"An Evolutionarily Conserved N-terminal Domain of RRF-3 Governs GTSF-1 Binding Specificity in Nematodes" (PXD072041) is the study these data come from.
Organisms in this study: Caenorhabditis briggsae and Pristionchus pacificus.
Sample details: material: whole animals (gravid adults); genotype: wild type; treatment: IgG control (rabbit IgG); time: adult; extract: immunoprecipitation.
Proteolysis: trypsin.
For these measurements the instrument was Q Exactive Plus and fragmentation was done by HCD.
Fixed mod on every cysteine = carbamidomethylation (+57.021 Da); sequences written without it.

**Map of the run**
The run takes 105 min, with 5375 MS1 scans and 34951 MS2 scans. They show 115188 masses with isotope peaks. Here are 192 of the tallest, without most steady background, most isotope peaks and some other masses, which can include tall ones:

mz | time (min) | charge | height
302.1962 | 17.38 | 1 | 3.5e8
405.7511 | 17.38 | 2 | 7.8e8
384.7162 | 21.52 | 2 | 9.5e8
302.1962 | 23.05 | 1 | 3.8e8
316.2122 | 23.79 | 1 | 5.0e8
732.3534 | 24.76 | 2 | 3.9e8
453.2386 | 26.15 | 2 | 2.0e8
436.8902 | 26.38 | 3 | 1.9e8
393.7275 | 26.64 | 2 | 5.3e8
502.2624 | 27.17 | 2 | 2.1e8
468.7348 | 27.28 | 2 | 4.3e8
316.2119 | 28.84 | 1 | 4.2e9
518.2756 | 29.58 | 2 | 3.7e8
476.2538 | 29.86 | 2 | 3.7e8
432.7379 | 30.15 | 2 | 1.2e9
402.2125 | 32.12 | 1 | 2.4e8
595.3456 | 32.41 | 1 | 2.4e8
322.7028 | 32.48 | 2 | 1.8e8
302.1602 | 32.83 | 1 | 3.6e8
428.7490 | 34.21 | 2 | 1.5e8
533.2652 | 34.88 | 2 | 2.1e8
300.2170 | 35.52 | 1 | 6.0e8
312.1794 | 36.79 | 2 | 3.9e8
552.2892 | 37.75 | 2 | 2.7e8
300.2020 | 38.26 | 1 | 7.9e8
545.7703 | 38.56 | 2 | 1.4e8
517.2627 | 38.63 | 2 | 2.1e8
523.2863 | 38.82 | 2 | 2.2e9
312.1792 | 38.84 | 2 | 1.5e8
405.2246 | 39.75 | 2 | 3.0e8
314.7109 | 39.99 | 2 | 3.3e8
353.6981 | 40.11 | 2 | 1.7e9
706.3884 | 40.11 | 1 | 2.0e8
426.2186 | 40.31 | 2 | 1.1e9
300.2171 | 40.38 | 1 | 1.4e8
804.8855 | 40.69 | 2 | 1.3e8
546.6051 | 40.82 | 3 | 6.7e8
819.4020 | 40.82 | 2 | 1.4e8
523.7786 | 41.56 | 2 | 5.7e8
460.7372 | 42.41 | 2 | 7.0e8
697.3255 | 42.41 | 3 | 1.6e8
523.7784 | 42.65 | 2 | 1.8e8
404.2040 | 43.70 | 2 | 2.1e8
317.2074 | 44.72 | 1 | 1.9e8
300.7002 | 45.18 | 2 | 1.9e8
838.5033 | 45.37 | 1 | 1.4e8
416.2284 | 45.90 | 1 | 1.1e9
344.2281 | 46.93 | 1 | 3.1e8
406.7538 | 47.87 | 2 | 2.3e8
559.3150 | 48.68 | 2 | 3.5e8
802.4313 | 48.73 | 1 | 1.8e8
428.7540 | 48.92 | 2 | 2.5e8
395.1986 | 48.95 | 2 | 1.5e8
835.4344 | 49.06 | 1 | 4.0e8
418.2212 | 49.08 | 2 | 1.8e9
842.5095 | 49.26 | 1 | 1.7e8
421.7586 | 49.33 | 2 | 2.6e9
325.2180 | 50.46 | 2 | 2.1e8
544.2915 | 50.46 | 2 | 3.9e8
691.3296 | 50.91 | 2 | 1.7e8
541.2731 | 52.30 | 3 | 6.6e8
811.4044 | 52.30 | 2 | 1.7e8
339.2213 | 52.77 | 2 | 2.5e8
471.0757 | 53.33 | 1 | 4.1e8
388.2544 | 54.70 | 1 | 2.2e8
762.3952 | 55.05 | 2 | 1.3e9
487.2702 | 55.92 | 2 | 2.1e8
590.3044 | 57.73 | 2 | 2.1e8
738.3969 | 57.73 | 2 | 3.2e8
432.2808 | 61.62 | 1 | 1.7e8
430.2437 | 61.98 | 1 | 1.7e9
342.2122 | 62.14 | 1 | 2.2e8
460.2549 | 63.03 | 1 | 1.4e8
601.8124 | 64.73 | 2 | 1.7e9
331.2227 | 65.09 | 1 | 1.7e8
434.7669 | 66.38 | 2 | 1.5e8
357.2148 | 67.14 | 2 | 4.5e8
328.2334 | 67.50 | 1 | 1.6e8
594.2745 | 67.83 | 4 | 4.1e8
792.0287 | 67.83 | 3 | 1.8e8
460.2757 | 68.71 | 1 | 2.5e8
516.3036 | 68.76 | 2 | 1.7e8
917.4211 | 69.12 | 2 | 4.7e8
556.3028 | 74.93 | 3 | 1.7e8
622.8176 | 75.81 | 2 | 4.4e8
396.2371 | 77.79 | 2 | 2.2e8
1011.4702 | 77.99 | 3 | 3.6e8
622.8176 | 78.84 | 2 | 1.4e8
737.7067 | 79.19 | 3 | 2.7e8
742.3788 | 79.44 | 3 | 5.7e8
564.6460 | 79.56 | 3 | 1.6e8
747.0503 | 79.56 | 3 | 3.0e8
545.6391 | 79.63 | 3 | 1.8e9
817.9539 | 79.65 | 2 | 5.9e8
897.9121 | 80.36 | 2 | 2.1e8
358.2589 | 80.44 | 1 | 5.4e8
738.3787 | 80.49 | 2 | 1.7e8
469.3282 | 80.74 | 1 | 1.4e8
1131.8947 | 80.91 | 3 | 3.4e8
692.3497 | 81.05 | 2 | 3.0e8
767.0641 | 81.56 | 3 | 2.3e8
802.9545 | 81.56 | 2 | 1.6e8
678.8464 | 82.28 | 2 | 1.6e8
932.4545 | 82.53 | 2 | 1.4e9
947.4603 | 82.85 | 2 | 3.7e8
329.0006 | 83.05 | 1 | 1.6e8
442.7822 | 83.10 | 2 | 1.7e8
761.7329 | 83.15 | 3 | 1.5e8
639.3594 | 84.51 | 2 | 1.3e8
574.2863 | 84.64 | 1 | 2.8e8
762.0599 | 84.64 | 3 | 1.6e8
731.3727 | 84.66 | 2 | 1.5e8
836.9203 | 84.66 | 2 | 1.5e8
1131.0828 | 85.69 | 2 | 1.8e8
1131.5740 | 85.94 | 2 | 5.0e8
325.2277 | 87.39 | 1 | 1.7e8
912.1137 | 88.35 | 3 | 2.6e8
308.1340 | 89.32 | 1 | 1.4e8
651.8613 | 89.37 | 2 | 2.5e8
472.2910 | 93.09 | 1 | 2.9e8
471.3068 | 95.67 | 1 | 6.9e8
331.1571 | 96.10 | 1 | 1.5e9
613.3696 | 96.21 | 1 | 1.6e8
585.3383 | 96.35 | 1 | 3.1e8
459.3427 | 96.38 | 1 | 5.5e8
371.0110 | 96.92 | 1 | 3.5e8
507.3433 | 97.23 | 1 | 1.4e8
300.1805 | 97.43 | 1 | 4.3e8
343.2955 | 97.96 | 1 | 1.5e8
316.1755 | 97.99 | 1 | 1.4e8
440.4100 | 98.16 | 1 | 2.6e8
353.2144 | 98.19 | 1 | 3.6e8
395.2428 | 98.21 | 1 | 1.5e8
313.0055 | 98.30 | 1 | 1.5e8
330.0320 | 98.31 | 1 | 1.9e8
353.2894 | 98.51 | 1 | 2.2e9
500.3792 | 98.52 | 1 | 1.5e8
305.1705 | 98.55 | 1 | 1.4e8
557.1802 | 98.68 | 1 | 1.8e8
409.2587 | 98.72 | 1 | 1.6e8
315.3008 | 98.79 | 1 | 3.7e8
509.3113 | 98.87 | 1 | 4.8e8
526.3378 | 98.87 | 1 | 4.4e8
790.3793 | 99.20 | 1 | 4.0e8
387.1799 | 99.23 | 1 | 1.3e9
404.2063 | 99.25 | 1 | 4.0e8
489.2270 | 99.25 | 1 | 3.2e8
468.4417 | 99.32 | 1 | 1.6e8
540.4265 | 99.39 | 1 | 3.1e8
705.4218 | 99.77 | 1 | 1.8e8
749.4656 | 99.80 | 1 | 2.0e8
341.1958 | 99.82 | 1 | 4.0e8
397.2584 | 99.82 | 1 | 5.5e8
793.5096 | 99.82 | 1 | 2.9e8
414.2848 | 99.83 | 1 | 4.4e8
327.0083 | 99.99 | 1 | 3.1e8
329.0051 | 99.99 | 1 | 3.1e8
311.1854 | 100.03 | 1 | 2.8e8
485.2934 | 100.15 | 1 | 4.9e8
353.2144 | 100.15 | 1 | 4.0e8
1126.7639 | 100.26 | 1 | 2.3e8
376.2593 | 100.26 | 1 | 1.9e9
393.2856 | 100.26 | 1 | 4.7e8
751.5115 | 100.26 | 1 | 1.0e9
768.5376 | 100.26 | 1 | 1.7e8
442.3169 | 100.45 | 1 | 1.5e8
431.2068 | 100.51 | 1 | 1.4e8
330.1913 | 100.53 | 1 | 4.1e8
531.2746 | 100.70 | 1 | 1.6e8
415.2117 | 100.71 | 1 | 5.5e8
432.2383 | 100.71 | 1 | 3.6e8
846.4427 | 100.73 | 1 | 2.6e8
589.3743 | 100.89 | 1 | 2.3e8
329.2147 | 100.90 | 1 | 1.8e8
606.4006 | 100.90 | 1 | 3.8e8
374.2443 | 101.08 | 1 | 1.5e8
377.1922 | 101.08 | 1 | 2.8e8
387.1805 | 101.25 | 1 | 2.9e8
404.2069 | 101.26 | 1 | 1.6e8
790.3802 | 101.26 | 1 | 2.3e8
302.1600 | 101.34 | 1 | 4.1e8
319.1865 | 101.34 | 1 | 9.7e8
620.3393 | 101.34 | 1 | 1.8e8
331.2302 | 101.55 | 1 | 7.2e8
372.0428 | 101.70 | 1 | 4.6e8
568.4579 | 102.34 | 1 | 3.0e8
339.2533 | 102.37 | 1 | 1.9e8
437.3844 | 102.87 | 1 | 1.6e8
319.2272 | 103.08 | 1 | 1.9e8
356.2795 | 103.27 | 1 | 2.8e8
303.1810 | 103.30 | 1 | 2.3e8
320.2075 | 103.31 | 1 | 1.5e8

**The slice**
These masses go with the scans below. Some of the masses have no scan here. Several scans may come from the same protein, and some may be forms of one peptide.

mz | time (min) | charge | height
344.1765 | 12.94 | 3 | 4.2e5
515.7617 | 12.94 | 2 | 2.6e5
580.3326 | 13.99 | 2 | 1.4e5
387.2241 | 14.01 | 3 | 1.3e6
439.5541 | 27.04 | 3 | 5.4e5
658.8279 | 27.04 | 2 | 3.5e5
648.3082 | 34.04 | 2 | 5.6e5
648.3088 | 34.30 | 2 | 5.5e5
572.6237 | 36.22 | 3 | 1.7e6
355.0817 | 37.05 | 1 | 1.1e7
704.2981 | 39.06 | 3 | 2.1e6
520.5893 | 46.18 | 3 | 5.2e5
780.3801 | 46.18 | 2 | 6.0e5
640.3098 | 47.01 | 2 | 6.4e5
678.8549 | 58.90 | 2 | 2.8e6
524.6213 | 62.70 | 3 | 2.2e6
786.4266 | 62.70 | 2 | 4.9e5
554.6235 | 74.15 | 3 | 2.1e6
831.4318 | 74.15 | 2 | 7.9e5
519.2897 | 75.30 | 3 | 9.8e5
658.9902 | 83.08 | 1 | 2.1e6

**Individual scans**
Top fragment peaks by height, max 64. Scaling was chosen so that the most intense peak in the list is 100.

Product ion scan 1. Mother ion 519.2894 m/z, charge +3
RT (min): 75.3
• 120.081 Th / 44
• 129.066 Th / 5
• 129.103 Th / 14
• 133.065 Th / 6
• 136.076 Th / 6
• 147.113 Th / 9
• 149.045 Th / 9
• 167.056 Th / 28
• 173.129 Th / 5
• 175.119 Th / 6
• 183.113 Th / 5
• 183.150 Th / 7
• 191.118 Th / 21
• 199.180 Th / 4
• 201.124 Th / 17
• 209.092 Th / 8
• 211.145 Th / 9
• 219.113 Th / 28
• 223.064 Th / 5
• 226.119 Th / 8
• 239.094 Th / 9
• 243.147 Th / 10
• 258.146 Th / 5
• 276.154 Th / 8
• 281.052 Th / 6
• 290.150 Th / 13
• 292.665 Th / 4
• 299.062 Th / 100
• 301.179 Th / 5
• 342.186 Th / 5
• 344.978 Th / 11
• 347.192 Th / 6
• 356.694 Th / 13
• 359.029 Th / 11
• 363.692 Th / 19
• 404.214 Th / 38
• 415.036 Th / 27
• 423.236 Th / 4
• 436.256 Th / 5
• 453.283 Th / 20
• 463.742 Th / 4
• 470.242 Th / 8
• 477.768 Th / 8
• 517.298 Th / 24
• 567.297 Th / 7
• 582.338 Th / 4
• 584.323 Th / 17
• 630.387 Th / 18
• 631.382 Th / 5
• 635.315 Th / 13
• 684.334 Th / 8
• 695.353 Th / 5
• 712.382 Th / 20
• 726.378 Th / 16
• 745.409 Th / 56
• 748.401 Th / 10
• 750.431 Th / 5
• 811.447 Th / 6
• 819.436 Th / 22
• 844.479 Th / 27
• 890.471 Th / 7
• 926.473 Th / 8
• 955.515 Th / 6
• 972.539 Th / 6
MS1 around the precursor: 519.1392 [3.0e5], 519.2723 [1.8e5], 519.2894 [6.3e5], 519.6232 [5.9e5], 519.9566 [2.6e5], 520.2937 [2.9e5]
Suggested sequence: NKPLMQVDLLGAEK [99%]
Peaks accounted for: 147.11 is y_1 | 276.15 is y_2 | 347.19 is y_3 | 404.21 is y_4 | 517.30 is y_5 | 630.39 is y_6 | 745.41 is y_7 | 844.48 is y_8 | 972.54 is y_9 | 243.15 is b_2 | 453.28 is b_4 | 584.32 is b_5 | 292.67 is b_5++ | 712.38 is b_6 | 356.69 is b_6++ | 811.45 is b_7 | 926.47 is b_8 | 463.74 is b_8++ | 129.10 is y_1-H2O | 258.15 is y_2-H2O | 955.52 is y_9-NH3 | 477.77 is y_9-H2O++ | 226.12 is b_2-NH3 | 436.26 is b_4-NH3 | 567.30 is b_5-NH3 | 695.35 is b_6-NH3 | 342.19 is int(PLM) | 470.24 is int(PLMQ)

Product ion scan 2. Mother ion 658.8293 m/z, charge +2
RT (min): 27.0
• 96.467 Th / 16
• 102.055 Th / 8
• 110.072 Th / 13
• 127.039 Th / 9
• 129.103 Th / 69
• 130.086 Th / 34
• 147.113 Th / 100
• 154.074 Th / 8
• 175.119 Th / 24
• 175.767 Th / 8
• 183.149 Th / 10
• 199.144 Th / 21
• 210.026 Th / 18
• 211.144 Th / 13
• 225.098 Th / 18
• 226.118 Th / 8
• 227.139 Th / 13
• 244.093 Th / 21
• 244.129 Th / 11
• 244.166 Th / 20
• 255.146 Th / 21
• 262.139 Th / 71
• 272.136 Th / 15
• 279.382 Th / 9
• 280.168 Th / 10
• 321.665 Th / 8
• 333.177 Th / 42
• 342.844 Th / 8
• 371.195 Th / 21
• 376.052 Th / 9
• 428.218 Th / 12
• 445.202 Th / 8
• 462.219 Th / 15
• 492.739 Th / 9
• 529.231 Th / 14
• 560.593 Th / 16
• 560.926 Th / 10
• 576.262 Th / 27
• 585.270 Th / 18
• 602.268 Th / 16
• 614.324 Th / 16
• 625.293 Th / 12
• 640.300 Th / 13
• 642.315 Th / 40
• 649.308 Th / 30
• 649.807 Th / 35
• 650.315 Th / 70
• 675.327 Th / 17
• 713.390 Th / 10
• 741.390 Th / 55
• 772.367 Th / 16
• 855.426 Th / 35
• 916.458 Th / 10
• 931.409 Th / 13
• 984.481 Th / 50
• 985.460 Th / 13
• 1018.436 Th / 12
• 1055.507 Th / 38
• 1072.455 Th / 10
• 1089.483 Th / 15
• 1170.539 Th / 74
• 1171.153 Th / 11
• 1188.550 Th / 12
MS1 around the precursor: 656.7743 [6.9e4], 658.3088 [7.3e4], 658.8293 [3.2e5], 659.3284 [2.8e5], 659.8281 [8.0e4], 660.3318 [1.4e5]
Suggested sequence: RDEQLVNEADK [99%]
Peaks accounted for: 147.11 is y_1 | 262.14 is y_2 | 333.18 is y_3 | 462.22 is y_4 | 576.26 is y_5 | 675.33 is y_6 | 916.46 is y_8 | 272.14 is b_2 | 529.23 is b_4 | 642.32 is b_5 | 321.67 is b_5++ | 741.39 is b_6 | 371.20 is b_6++ | 855.43 is b_7 | 428.22 is b_7++ | 984.48 is b_8 | 492.74 is b_8++ | 1055.51 is b_9 | 1170.54 is b_10 | 129.10 is y_1-H2O | 130.09 is y_1-NH3 | 244.13 is y_2-H2O | 625.29 is b_5-NH3 | 614.32 is a_5 | 713.39 is a_6 | 650.32 is precursor-NH3++ | 244.09 is int(NE) | 102.06 is Imm-E

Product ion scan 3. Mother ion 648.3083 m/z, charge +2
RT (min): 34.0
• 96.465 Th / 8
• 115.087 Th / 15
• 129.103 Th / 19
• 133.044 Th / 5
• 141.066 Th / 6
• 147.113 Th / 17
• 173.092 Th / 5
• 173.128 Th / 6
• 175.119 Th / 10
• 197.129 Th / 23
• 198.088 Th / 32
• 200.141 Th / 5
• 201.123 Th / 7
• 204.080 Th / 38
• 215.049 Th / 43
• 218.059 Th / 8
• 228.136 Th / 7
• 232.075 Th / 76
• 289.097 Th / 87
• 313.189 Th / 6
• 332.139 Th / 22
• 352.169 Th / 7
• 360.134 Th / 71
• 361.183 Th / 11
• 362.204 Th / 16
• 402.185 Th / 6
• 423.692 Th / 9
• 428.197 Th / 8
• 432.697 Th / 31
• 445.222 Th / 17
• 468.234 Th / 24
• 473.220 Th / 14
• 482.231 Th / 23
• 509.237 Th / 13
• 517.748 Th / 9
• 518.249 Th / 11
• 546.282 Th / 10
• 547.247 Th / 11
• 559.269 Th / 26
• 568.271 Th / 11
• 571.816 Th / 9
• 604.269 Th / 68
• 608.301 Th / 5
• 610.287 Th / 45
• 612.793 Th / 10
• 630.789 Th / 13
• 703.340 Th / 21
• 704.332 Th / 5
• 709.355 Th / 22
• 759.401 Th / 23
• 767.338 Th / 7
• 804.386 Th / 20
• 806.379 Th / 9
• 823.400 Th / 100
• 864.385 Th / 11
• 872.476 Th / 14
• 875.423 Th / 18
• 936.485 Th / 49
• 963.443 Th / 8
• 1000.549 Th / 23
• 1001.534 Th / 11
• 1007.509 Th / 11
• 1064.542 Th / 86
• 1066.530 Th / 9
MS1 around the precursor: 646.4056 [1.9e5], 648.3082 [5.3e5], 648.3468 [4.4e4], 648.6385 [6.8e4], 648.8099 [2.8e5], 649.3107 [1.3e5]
Suggested sequence: ACGAINVTM[Oxidation]SQK [99%]
Peaks accounted for: 147.11 is y_1 | 362.20 is y_3 | 509.24 is y_4 | 610.29 is y_5 | 709.36 is y_6 | 823.40 is y_7 | 936.49 is y_8 | 1064.54 is y_10 | 612.79 is y_11++ | 232.08 is b_2 | 289.10 is b_3 | 360.13 is b_4 | 473.22 is b_5 | 129.10 is y_1-H2O | 759.40 is y_7-CH4SO | 806.38 is y_7-NH3 | 1000.55 is y_10-CH4SO | 204.08 is a_2 | 332.14 is a_4 | 445.22 is a_5 | 173.13 is int(VT-CO) | 200.14 is int(IN-CO) | 201.12 is int(VT) | 218.06 is int(CG) | 228.14 is int(IN) | 133.04 is Imm-C(cam)

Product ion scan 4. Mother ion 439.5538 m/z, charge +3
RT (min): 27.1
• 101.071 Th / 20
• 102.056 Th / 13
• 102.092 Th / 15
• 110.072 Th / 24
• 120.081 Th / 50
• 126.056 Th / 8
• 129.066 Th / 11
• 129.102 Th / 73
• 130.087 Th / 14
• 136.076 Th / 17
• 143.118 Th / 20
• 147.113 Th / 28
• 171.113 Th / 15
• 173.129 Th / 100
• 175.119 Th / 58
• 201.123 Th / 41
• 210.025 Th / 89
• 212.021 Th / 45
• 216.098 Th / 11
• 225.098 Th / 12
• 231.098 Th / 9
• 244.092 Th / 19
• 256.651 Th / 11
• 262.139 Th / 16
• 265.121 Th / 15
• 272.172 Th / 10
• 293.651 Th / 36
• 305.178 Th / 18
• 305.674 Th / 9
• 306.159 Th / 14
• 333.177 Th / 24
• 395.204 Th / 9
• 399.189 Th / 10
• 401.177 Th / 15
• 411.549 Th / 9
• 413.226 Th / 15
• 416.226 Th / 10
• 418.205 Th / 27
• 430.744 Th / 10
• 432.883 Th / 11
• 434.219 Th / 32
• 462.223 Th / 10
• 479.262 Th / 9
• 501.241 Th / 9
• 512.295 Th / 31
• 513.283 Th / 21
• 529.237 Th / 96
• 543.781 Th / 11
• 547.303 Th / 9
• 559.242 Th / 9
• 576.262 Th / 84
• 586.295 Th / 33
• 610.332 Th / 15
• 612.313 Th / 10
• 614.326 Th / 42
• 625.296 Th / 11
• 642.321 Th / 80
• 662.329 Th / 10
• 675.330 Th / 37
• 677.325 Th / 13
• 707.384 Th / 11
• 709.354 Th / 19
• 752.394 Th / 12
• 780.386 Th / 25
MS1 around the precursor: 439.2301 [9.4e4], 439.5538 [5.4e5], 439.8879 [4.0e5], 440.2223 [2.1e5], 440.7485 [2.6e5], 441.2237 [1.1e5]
The same neutral mass as scan 2, in a different charge state and at about the same time. Shared peaks include that scan's b_4, b_5, y_1, y_2, y_3, y_4, y_5 and y_6.
Suggested sequence: RDEQLVNEADK [99%]
Peaks accounted for: 147.11 is y_1 | 262.14 is y_2 | 333.18 is y_3 | 462.22 is y_4 | 576.26 is y_5 | 675.33 is y_6 | 401.18 is b_3 | 529.24 is b_4 | 265.12 is b_4++ | 642.32 is b_5 | 129.10 is y_1-H2O | 130.09 is y_1-NH3 | 559.24 is y_5-NH3 | 625.30 is b_5-NH3 | 501.24 is a_4 | 614.33 is a_5 | 101.07 is Imm-Q | 102.06 is Imm-E

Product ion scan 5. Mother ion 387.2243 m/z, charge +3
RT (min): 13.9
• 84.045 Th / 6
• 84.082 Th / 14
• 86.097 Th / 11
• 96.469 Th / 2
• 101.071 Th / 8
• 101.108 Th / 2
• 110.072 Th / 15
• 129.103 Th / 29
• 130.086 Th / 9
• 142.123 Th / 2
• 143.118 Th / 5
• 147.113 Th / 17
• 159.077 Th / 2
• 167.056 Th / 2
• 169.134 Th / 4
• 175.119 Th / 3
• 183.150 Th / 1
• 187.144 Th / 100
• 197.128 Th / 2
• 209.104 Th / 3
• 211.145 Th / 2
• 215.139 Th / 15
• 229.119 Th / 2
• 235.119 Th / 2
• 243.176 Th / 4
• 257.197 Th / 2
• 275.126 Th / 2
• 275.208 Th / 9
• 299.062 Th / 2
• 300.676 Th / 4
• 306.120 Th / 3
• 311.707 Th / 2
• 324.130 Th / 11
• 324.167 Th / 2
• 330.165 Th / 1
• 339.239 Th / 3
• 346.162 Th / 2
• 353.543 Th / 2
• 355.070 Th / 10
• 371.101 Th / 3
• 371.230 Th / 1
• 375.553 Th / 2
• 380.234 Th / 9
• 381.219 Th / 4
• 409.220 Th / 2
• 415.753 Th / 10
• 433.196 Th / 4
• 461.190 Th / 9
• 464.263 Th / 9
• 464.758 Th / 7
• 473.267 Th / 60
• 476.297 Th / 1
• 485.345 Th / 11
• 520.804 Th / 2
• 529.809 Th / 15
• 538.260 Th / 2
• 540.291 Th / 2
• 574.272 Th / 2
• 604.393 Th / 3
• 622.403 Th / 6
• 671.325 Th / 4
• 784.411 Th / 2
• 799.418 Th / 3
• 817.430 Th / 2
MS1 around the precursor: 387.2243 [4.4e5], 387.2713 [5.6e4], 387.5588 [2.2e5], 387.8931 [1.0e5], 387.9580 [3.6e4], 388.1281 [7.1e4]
Suggested sequence: TLDAHHPIKK [99%]
Peaks accounted for: 147.11 is y_1 | 275.21 is y_2 | 485.35 is y_4 | 243.18 is y_4++ | 622.40 is y_5 | 311.71 is y_5++ | 380.23 is y_6++ | 415.75 is y_7++ | 473.27 is y_8++ | 529.81 is y_9++ | 353.54 is y_9+++ | 215.14 is b_2 | 330.17 is b_3 | 538.26 is b_5 | 129.10 is y_1-H2O | 130.09 is y_1-NH3 | 257.20 is y_2-H2O | 464.26 is y_8-H2O++ | 464.76 is y_8-NH3++ | 520.80 is y_9-H2O++ | 197.13 is b_2-H2O | 187.14 is a_2 | 381.22 is precursor-H2O+++ | 183.15 is int(PI-CO) | 209.10 is int(AH) | 211.15 is int(PI) | 229.12 is int(LD) | 235.12 is int(HP) | 275.13 is int(HH) | 324.13 is int(DAH) | 339.24 is int(PIK) | 346.16 is int(AHH) | 461.19 is int(DAHH) | 476.30 is int(HPIK) | 84.08 is Imm-K-NH3 | 86.10 is Imm-L/I | 101.11 is Imm-K | 110.07 is Imm-H

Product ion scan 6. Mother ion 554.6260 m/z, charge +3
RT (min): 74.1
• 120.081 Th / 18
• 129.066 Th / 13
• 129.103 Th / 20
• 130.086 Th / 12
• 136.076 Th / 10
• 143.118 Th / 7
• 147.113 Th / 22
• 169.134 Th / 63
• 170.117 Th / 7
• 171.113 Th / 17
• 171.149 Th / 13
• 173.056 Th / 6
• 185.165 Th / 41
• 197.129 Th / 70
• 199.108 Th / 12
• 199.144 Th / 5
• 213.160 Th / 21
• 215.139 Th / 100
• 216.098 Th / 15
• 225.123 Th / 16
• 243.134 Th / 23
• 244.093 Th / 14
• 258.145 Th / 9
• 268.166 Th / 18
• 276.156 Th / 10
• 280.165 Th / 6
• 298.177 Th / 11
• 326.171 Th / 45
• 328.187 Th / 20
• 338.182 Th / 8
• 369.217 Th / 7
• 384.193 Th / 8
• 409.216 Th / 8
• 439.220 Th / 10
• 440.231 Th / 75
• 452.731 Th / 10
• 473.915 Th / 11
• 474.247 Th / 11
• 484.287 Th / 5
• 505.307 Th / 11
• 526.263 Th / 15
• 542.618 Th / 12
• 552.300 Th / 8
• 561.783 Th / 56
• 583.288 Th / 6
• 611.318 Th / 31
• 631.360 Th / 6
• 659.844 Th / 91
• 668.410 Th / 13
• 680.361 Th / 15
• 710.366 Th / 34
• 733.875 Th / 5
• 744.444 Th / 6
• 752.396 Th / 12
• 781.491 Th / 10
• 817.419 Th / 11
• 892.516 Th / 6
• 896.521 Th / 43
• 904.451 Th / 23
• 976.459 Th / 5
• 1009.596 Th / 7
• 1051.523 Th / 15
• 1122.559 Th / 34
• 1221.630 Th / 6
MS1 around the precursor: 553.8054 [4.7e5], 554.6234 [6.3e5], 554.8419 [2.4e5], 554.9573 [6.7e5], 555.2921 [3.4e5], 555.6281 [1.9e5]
Suggested sequence: EITPVAFSHQLYEK [99%]
Peaks accounted for: 147.11 is y_1 | 276.16 is y_2 | 439.22 is y_3 | 552.30 is y_4 | 680.36 is y_5 | 817.42 is y_6 | 409.22 is y_6++ | 904.45 is y_7 | 452.73 is y_7++ | 1051.52 is y_8 | 526.26 is y_8++ | 1122.56 is y_9 | 561.78 is y_9++ | 1221.63 is y_10 | 611.32 is y_10++ | 659.84 is y_11++ | 440.23 is y_11+++ | 710.37 is y_12++ | 473.92 is y_12+++ | 243.13 is b_2 | 129.10 is y_1-H2O | 130.09 is y_1-NH3 | 258.15 is y_2-H2O | 225.12 is b_2-H2O | 326.17 is b_3-H2O | 215.14 is a_2 | 143.12 is int(VA-CO) | 169.13 is int(PV-CO) | 171.11 is int(VA) | 197.13 is int(PV) | 199.11 is int(TP) | 268.17 is int(PVA) | 280.17 is int(TPV-H2O) | 298.18 is int(TPV) | 120.08 is Imm-F | 136.08 is Imm-Y | 474.25 is y_12+++ M+1

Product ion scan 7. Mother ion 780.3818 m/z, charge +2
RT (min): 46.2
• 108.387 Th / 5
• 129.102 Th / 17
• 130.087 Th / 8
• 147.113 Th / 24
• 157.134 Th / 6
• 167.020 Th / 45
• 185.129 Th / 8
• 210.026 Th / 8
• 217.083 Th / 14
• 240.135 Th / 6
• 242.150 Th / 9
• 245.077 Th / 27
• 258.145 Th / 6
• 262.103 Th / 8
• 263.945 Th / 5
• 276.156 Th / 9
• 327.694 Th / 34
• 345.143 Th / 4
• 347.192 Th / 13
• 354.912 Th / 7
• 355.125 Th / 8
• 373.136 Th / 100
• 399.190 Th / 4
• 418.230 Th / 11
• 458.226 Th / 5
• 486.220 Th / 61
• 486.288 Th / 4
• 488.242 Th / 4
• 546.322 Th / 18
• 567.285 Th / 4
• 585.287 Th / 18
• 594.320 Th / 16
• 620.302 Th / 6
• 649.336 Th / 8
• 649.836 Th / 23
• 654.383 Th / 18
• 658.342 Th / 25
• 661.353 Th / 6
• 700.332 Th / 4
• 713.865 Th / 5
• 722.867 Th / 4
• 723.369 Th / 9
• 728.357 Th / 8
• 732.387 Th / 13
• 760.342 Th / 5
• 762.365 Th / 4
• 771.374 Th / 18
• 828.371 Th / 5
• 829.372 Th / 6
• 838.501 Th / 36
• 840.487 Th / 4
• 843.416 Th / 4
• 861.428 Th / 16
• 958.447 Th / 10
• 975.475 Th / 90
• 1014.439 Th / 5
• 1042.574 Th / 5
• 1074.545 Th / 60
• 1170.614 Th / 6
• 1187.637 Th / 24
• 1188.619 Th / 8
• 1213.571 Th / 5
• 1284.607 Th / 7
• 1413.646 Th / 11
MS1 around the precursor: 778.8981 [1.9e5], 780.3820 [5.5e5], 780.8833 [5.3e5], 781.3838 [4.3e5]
Suggested sequence: DEQLVNEADKAAEK [99%]
Peaks accounted for: 147.11 is y_1 | 276.16 is y_2 | 347.19 is y_3 | 418.23 is y_4 | 546.32 is y_5 | 661.35 is y_6 | 732.39 is y_7 | 861.43 is y_8 | 975.48 is y_9 | 488.24 is y_9++ | 1074.55 is y_10 | 1187.64 is y_11 | 594.32 is y_11++ | 658.34 is y_12++ | 722.87 is y_13++ | 245.08 is b_2 | 373.14 is b_3 | 486.22 is b_4 | 585.29 is b_5 | 828.37 is b_7 | 1014.44 is b_9 | 1213.57 is b_11 | 1284.61 is b_12 | 1413.65 is b_13 | 129.10 is y_1-H2O | 130.09 is y_1-NH3 | 258.15 is y_2-H2O | 843.42 is y_8-H2O | 958.45 is y_9-NH3 | 649.34 is y_12-H2O++ | 649.84 is y_12-NH3++ | 713.87 is y_13-H2O++ | 355.13 is b_3-H2O | 217.08 is a_2 | 345.14 is a_3 | 458.23 is a_4 | 771.37 is precursor-H2O++ | 242.15 is int(QL)

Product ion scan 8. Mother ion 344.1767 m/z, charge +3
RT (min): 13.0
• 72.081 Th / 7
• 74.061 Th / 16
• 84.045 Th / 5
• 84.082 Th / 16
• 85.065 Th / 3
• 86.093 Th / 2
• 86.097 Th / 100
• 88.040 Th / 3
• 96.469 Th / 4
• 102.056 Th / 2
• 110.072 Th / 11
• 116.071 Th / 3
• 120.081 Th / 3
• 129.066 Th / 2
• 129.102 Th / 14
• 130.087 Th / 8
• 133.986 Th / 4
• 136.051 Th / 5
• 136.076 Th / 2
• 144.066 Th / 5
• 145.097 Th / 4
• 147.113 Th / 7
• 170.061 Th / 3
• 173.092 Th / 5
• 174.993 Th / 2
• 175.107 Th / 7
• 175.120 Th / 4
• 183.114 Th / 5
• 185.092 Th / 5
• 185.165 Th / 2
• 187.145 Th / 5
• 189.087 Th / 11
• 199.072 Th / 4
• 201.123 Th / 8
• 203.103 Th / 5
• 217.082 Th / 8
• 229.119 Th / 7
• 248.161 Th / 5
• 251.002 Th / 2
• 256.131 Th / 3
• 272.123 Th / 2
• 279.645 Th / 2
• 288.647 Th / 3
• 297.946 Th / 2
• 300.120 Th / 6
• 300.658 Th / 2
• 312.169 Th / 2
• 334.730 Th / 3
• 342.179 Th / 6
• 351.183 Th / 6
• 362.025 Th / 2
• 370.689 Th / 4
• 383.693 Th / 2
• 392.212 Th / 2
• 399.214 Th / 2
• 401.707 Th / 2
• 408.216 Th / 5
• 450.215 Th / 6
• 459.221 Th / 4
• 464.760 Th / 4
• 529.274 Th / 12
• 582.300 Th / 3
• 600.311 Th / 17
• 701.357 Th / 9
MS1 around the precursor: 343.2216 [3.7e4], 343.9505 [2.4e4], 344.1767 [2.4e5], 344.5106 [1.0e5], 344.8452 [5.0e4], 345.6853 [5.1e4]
Suggested sequence: IDTTAGSHTK [99%]
Peaks accounted for: 147.11 is y_1 | 74.06 is y_1++ | 248.16 is y_2 | 529.27 is y_5 | 600.31 is y_6 | 300.66 is y_6++ | 701.36 is y_7 | 351.18 is y_7++ | 401.71 is y_8++ | 459.22 is y_9++ | 229.12 is b_2 | 129.10 is y_1-H2O | 130.09 is y_1-NH3 | 116.07 is y_2-NH3++ | 582.30 is y_6-H2O | 342.18 is y_7-H2O++ | 450.22 is y_9-H2O++ | 201.12 is a_2 | 129.07 is int(AG) | 145.10 is int(TA-CO) | 173.09 is int(TA) | 175.11 is int(TT-CO) | 185.09 is int(TT-H2O) | 189.09 is int(DT-CO) | 199.07 is int(DT-H2O) | 203.10 is int(TT) | 217.08 is int(DT) | 84.08 is Imm-K-NH3 | 86.10 is Imm-L/I | 88.04 is Imm-D | 110.07 is Imm-H

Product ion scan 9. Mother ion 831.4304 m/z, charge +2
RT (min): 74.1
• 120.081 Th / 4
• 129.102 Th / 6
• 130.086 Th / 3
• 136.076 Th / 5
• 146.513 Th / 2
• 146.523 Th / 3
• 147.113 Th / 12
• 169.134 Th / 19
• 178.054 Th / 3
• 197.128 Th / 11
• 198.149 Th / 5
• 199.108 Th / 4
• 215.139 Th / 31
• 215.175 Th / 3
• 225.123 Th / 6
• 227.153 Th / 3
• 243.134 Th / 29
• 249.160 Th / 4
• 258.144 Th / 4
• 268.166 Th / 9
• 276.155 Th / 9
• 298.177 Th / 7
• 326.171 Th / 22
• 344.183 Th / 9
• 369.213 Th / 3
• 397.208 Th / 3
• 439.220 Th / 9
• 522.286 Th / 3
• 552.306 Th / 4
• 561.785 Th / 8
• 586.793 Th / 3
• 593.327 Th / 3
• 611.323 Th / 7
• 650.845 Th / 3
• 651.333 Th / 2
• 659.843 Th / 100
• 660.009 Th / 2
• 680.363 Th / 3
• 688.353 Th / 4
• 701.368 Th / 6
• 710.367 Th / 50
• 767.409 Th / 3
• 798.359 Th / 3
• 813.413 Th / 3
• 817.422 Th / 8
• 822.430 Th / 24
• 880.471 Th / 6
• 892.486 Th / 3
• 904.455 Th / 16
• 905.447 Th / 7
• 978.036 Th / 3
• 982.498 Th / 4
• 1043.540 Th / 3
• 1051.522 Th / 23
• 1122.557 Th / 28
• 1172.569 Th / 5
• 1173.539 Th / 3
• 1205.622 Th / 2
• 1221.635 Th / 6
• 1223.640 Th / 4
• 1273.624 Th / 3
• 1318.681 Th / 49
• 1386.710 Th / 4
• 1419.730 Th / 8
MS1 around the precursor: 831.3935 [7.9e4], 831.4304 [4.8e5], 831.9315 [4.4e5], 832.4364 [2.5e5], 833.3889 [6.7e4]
The same neutral mass as scan 6, in a different charge state and at about the same time. The peaks in common include that scan's y_7, y_8, y_9, y_9++, y_10, y_10++, y_11++ and y_12++.
Suggested sequence: EITPVAFSHQLYEK [99%]
Peaks accounted for: 147.11 is y_1 | 276.16 is y_2 | 439.22 is y_3 | 552.31 is y_4 | 680.36 is y_5 | 817.42 is y_6 | 904.46 is y_7 | 1051.52 is y_8 | 1122.56 is y_9 | 561.79 is y_9++ | 1221.64 is y_10 | 611.32 is y_10++ | 1318.68 is y_11 | 659.84 is y_11++ | 1419.73 is y_12 | 710.37 is y_12++ | 243.13 is b_2 | 344.18 is b_3 | 982.50 is b_9 | 1223.64 is b_11 | 1386.71 is b_12 | 129.10 is y_1-H2O | 130.09 is y_1-NH3 | 258.14 is y_2-H2O | 650.85 is y_11-H2O++ | 651.33 is y_11-NH3++ | 701.37 is y_12-H2O++ | 225.12 is b_2-H2O | 326.17 is b_3-H2O | 593.33 is b_6-H2O | 1205.62 is b_11-H2O | 215.14 is a_2 | 822.43 is precursor-H2O++ | 169.13 is int(PV-CO) | 197.13 is int(PV) | 199.11 is int(TP) | 268.17 is int(PVA) | 298.18 is int(TPV) | 369.21 is int(TPVA) | 120.08 is Imm-F | 136.08 is Imm-Y

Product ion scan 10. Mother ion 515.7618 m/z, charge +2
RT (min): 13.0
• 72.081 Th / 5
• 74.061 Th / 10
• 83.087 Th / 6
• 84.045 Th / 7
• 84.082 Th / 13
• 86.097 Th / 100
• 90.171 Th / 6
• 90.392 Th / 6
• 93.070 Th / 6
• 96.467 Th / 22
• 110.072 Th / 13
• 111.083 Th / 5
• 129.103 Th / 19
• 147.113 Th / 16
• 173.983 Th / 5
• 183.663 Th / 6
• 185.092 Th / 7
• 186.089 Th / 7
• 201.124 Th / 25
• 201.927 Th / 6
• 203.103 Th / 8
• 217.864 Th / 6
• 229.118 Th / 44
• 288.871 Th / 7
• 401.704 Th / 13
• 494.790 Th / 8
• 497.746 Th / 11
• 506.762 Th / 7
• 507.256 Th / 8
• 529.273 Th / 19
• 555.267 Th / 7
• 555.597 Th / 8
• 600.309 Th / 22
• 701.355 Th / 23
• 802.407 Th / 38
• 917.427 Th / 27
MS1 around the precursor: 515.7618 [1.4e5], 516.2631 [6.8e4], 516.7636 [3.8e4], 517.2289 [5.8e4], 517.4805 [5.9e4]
The same neutral mass as scan 8, in a different charge state and at about the same time. Shared peaks include that scan's b_2, y_1, y_5, y_6, y_7 and y_8++.
Suggested sequence: IDTTAGSHTK [99%]
Peaks accounted for: 147.11 is y_1 | 529.27 is y_5 | 600.31 is y_6 | 701.36 is y_7 | 802.41 is y_8 | 401.70 is y_8++ | 917.43 is y_9 | 229.12 is b_2 | 129.10 is y_1-H2O | 201.12 is a_2 | 506.76 is precursor-H2O++ | 185.09 is int(TT-H2O) | 203.10 is int(TT) | 74.06 is Imm-T | 84.08 is Imm-K-NH3 | 86.10 is Imm-L/I | 110.07 is Imm-H

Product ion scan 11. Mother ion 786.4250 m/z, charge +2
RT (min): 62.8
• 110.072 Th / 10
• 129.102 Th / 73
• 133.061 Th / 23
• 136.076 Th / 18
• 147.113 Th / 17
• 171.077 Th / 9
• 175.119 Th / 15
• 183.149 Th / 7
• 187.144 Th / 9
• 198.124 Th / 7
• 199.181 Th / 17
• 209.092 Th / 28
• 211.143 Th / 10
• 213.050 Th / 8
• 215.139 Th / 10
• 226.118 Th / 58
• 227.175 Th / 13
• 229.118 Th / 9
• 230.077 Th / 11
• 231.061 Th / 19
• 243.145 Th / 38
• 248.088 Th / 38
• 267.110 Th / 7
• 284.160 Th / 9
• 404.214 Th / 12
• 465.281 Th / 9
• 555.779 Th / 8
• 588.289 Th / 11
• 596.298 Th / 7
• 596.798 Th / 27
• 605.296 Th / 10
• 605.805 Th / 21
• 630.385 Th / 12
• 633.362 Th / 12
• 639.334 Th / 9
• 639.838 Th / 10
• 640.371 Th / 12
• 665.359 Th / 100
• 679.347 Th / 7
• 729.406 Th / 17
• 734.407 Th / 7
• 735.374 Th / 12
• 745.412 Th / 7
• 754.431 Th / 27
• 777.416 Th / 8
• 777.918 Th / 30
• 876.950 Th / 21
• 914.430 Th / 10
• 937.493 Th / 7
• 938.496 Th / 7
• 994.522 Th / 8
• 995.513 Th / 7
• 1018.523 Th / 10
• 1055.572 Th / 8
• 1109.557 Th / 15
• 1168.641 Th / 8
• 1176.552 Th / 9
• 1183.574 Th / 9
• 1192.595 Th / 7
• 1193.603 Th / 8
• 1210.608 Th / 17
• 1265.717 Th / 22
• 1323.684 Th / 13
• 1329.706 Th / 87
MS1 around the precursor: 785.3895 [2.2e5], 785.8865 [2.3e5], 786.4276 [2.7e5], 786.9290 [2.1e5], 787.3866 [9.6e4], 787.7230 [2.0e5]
Against scan 1, this peptide measures about 15.99 Da heavier. The peaks in common include that scan's b_2, y_1, y_4, y_6 and y_7.
Suggested sequence: NKPLM[Oxidation]QVDLLGAEK [98%]
Peaks accounted for: 147.11 is y_1 | 404.21 is y_4 | 630.39 is y_6 | 745.41 is y_7 | 1329.71 is y_12 | 665.36 is y_12++ | 729.41 is y_13++ | 243.15 is b_2 | 1168.64 is b_10 | 129.10 is y_1-H2O | 1055.57 is y_10-CH4SO | 1265.72 is y_12-CH4SO | 633.36 is y_12-CH4SO++ | 226.12 is b_2-NH3 | 754.43 is precursor-CH4SO++ | 777.42 is precursor-H2O++ | 777.92 is precursor-NH3++

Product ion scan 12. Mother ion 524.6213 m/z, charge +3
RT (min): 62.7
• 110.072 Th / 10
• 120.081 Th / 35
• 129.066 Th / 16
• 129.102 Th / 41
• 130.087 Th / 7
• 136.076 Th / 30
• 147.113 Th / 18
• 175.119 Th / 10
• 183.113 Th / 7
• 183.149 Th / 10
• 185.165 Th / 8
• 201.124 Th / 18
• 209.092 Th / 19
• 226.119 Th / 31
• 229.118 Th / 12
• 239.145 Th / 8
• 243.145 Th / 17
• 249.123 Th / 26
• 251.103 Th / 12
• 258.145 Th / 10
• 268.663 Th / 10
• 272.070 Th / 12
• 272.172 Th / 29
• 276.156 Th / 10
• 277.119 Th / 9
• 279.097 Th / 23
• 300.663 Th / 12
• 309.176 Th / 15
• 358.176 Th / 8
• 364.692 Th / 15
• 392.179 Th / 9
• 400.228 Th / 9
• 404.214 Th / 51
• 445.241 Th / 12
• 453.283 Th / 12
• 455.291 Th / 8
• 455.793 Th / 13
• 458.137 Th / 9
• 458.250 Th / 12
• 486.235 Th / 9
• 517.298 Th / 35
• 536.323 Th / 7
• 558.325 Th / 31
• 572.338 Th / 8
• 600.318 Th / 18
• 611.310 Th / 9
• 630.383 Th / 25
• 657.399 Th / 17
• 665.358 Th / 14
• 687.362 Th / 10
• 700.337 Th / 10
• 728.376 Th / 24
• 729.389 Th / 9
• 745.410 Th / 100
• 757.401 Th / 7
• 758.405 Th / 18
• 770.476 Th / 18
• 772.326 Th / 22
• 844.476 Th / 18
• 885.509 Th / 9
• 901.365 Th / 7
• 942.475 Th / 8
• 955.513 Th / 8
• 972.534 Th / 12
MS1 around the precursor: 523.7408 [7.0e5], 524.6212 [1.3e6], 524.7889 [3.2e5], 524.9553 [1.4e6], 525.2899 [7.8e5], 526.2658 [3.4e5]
The same neutral mass as scan 11, in a different charge state and at about the same time. Shared peaks include scan 11's b_2, y_1, y_4, y_6, y_7 and y_12++.
Suggested sequence: NKPLM[Oxidation]QVDLLGAEK [99%]
Peaks accounted for: 147.11 is y_1 | 276.16 is y_2 | 404.21 is y_4 | 517.30 is y_5 | 630.38 is y_6 | 745.41 is y_7 | 844.48 is y_8 | 972.53 is y_9 | 665.36 is y_12++ | 243.15 is b_2 | 453.28 is b_4 | 600.32 is b_5 | 300.66 is b_5++ | 728.38 is b_6 | 364.69 is b_6++ | 942.48 is b_8 | 129.10 is y_1-H2O | 130.09 is y_1-NH3 | 258.15 is y_2-H2O | 955.51 is y_9-NH3 | 226.12 is b_2-NH3 | 536.32 is b_5-CH4SO | 129.07 is int(GA) | 201.12 is int(DL-CO) | 229.12 is int(DL) | 486.24 is int(PLM[Oxidation]Q) | 700.34 is int(PLM[Oxidation]QVD)

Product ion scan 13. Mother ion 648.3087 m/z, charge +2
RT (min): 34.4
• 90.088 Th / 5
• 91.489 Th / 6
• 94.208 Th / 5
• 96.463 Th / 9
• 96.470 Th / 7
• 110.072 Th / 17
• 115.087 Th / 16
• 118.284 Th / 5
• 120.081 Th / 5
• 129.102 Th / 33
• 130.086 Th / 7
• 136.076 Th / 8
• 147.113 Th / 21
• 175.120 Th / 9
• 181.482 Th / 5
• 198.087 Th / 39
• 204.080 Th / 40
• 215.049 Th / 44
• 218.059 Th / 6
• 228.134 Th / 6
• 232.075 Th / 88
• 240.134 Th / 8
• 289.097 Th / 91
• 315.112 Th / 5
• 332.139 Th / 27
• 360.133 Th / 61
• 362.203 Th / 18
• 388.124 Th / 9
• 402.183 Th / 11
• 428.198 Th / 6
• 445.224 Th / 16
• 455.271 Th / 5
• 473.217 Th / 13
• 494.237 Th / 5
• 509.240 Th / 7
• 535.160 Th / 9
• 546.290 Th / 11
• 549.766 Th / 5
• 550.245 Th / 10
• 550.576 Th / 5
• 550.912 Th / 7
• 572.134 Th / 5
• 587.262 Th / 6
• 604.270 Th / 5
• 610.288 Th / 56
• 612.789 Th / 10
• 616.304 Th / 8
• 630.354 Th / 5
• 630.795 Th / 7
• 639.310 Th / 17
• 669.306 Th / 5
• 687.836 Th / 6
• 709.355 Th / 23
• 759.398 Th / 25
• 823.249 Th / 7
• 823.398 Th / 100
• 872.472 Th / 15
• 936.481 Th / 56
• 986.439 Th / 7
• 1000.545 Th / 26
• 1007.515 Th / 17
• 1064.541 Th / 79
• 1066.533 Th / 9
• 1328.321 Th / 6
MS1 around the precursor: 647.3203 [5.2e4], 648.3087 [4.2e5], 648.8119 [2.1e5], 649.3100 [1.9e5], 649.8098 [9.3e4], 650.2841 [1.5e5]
Same precursor as scan 3 and at about the same time. Recurring here: that scan's y_3, y_4, y_5, y_6, y_7, y_8, y_10 and y_11++.
Suggested sequence: ACGAINVTM[Oxidation]SQK [99%]
Peaks accounted for: 147.11 is y_1 | 362.20 is y_3 | 509.24 is y_4 | 610.29 is y_5 | 709.36 is y_6 | 823.40 is y_7 | 936.48 is y_8 | 1007.52 is y_9 | 1064.54 is y_10 | 612.79 is y_11++ | 232.08 is b_2 | 289.10 is b_3 | 360.13 is b_4 | 473.22 is b_5 | 587.26 is b_6 | 129.10 is y_1-H2O | 130.09 is y_1-NH3 | 546.29 is y_5-CH4SO | 759.40 is y_7-CH4SO | 1000.55 is y_10-CH4SO | 604.27 is y_11-NH3++ | 669.31 is b_7-NH3 | 204.08 is a_2 | 332.14 is a_4 | 445.22 is a_5 | 616.30 is precursor-CH4SO++ | 218.06 is int(CG) | 228.13 is int(IN) | 402.18 is int(CGAI)

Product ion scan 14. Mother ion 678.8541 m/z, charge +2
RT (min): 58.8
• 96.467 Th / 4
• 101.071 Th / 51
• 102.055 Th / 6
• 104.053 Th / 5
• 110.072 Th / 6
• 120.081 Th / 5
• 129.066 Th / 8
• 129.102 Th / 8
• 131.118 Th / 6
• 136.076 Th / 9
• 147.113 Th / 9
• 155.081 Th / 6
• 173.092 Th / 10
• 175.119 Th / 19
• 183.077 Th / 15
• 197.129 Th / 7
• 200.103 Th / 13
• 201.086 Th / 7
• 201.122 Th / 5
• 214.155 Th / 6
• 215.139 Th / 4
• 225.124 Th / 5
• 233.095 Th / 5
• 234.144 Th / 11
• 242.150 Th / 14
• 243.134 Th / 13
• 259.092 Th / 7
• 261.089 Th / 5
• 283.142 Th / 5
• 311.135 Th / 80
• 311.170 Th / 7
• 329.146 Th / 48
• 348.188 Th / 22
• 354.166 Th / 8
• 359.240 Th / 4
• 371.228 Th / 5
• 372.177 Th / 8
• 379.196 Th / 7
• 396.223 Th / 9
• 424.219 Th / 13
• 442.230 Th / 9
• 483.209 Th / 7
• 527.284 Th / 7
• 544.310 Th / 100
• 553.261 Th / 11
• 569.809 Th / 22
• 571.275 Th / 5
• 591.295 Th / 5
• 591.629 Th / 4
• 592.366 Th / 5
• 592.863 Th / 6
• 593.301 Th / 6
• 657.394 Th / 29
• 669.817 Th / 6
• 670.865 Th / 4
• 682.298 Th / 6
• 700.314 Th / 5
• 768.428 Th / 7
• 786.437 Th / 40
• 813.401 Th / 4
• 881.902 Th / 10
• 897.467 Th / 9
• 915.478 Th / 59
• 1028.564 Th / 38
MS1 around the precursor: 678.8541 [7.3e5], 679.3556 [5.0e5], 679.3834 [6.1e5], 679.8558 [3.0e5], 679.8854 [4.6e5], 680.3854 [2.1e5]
Suggested sequence: EAQLEELPVNSK [99%]
Peaks accounted for: 147.11 is y_1 | 234.14 is y_2 | 348.19 is y_3 | 544.31 is y_5 | 657.39 is y_6 | 786.44 is y_7 | 915.48 is y_8 | 1028.56 is y_9 | 201.09 is b_2 | 329.15 is b_3 | 442.23 is b_4 | 571.28 is b_5 | 700.31 is b_6 | 813.40 is b_7 | 129.10 is y_1-H2O | 527.28 is y_5-NH3 | 768.43 is y_7-H2O | 897.47 is y_8-H2O | 569.81 is y_10-H2O++ | 183.08 is b_2-H2O | 311.14 is b_3-H2O | 424.22 is b_4-H2O | 553.26 is b_5-H2O | 102.06 is a_1 | 173.09 is a_2 | 197.13 is int(PV) | 200.10 is int(AQ) | 214.16 is int(QL-CO) | 215.14 is int(LE-CO) | 225.12 is int(LE-H2O) | 242.15 is int(QL) | 243.13 is int(LE) | 259.09 is int(EE) | 311.17 is int(PVN) | 354.17 is int(LEE-H2O) | 372.18 is int(LEE) | 101.07 is Imm-Q

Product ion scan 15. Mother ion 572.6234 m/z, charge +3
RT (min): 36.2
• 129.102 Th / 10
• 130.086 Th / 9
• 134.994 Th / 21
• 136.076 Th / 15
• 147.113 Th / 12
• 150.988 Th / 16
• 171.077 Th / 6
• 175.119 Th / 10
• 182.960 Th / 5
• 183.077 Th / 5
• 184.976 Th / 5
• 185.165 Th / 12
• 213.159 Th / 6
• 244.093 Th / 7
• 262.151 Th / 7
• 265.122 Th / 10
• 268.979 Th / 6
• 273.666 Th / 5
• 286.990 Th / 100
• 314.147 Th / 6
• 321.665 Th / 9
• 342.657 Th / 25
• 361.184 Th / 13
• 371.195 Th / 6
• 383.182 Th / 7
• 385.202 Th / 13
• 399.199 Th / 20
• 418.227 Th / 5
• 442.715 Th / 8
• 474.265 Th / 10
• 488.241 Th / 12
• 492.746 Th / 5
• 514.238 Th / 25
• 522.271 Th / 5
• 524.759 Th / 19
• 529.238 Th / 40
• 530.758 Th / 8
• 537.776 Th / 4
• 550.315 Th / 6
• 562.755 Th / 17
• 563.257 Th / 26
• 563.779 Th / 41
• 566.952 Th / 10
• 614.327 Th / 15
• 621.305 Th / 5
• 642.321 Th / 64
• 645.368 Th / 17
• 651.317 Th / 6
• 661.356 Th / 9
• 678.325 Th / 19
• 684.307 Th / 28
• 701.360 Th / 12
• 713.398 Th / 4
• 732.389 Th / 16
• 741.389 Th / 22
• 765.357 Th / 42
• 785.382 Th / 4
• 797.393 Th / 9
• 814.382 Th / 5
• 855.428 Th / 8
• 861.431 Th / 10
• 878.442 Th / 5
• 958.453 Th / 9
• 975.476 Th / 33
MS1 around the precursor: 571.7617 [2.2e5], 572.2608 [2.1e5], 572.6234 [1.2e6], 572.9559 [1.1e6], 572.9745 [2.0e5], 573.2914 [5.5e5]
Against scan 7, the neutral mass is about 156.10 Da heavier. Recurring here: scan 7's y_1, y_4, y_6, y_7, y_8, y_9 and y_9++. Moved by the same mass: scan 7's b_3 to 529.24 (b_4 here), b_4 to 642.32 (b_5 here), b_5 to 741.39 (b_6 here).
Suggested sequence: RDEQLVNEADKAAEK [99%]
Peaks accounted for: 147.11 is y_1 | 418.23 is y_4 | 273.67 is y_5++ | 661.36 is y_6 | 732.39 is y_7 | 861.43 is y_8 | 975.48 is y_9 | 488.24 is y_9++ | 537.78 is y_10++ | 529.24 is b_4 | 265.12 is b_4++ | 642.32 is b_5 | 321.67 is b_5++ | 741.39 is b_6 | 371.20 is b_6++ | 855.43 is b_7 | 492.75 is b_8++ | 785.38 is b_14++ | 129.10 is y_1-H2O | 130.09 is y_1-NH3 | 958.45 is y_9-NH3 | 614.33 is a_5 | 713.40 is a_6 | 566.95 is precursor-NH3+++

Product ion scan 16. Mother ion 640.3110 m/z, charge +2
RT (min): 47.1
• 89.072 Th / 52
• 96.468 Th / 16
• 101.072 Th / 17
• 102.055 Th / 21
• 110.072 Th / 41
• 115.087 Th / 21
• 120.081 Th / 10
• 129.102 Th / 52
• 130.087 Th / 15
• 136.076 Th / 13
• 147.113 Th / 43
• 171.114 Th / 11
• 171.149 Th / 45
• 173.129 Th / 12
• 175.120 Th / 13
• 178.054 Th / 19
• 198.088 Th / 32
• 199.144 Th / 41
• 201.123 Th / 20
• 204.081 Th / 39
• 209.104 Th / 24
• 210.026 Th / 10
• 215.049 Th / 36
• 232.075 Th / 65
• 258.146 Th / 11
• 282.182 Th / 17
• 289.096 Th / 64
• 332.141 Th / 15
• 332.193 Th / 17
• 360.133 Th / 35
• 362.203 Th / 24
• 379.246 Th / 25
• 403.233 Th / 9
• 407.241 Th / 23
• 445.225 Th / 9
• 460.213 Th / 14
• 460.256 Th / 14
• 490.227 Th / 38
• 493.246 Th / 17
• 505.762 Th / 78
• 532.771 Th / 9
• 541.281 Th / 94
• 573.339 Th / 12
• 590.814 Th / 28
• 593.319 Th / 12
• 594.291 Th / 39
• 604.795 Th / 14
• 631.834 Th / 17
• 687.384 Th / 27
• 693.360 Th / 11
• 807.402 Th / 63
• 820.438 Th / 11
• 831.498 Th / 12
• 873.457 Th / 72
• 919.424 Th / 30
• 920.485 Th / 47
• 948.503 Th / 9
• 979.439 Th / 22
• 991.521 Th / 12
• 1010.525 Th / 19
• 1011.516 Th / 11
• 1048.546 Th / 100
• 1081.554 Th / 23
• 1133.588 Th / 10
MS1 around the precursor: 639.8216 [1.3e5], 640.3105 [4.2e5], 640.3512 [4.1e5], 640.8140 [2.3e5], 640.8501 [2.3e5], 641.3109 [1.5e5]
Compared with scan 3, the neutral mass is about 15.99 Da lighter. Shared peaks include that scan's b_2, b_3, b_4, y_1 and y_3. Moved by the same mass: scan 3's y_4 to 493.25, y_5 to 594.29, y_6 to 693.36, y_7 to 807.40, y_8 to 920.49.
Suggested sequence: ACGAINVTMSQK [99%]
Peaks accounted for: 147.11 is y_1 | 362.20 is y_3 | 493.25 is y_4 | 594.29 is y_5 | 693.36 is y_6 | 807.40 is y_7 | 920.49 is y_8 | 991.52 is y_9 | 1048.55 is y_10 | 604.80 is y_11++ | 232.08 is b_2 | 289.10 is b_3 | 360.13 is b_4 | 129.10 is y_1-H2O | 130.09 is y_1-NH3 | 258.15 is y_2-NH3 | 204.08 is a_2 | 332.14 is a_4 | 101.07 is Imm-Q
Probably mixed in: VVAHWNIGAGQK (2+), giving 199.14 is b_2 | 332.19 is y_3 | 407.24 is b_4 | 573.34 is y_6 | 593.32 is b_5 | 873.46 is y_8 | 948.50 is b_9 | 1081.55 is y_10 | 1133.59 is b_11

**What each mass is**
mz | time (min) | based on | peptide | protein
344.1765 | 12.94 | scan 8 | IDTTAGSHTK | Acetyl-CoA carboxylase (A0A2A6CU41)
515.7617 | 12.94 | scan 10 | IDTTAGSHTK | Acetyl-CoA carboxylase (A0A2A6CU41)
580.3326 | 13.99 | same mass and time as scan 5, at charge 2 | TLDAHHPIKK | Acetyl-CoA carboxylase (A0A2A6CU41)
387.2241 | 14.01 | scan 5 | TLDAHHPIKK | Acetyl-CoA carboxylase (A0A2A6CU41)
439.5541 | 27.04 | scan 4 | RDEQLVNEADK | Acetyl-CoA carboxylase (A0A2A6CU41)
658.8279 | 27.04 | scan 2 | RDEQLVNEADK | Acetyl-CoA carboxylase (A0A2A6CU41)
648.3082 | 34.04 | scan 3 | ACGAINVTM[Oxidation]SQK | Acetyl-CoA carboxylase (A0A2A6CU41)
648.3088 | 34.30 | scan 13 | ACGAINVTM[Oxidation]SQK | Acetyl-CoA carboxylase (A0A2A6CU41)
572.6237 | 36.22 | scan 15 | RDEQLVNEADKAAEK | Acetyl-CoA carboxylase (A0A2A6CU41)
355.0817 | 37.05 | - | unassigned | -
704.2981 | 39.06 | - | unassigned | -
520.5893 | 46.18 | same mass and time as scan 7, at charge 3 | DEQLVNEADKAAEK | Acetyl-CoA carboxylase (A0A2A6CU41)
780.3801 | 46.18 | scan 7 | DEQLVNEADKAAEK | Acetyl-CoA carboxylase (A0A2A6CU41)
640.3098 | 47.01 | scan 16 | ACGAINVTMSQK | Acetyl-CoA carboxylase (A0A2A6CU41)
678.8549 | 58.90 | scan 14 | EAQLEELPVNSK | Acetyl-CoA carboxylase (A0A2A6CU41)
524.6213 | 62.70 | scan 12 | NKPLM[Oxidation]QVDLLGAEK | Acetyl-CoA carboxylase (A0A2A6CU41)
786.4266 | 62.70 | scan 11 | NKPLM[Oxidation]QVDLLGAEK | Acetyl-CoA carboxylase (A0A2A6CU41)
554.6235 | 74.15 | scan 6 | EITPVAFSHQLYEK | Acetyl-CoA carboxylase (A0A2A6CU41)
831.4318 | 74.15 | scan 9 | EITPVAFSHQLYEK | Acetyl-CoA carboxylase (A0A2A6CU41)
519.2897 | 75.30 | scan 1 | NKPLMQVDLLGAEK | Acetyl-CoA carboxylase (A0A2A6CU41)
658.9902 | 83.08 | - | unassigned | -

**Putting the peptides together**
- Scans 1, 2, 3, 4, 5, 6, 7, 8, 9, 10, 11, 12, 13, 14, 15 and 16: 9 peptides of Acetyl-CoA carboxylase (WBGene00095227, A0A2A6CU41, Pristionchus pacificus). These scans cover residues 1286-1312, 1336-1349, 1380-1391, 1421-1430 and 1458-1481 of its 2202 residues.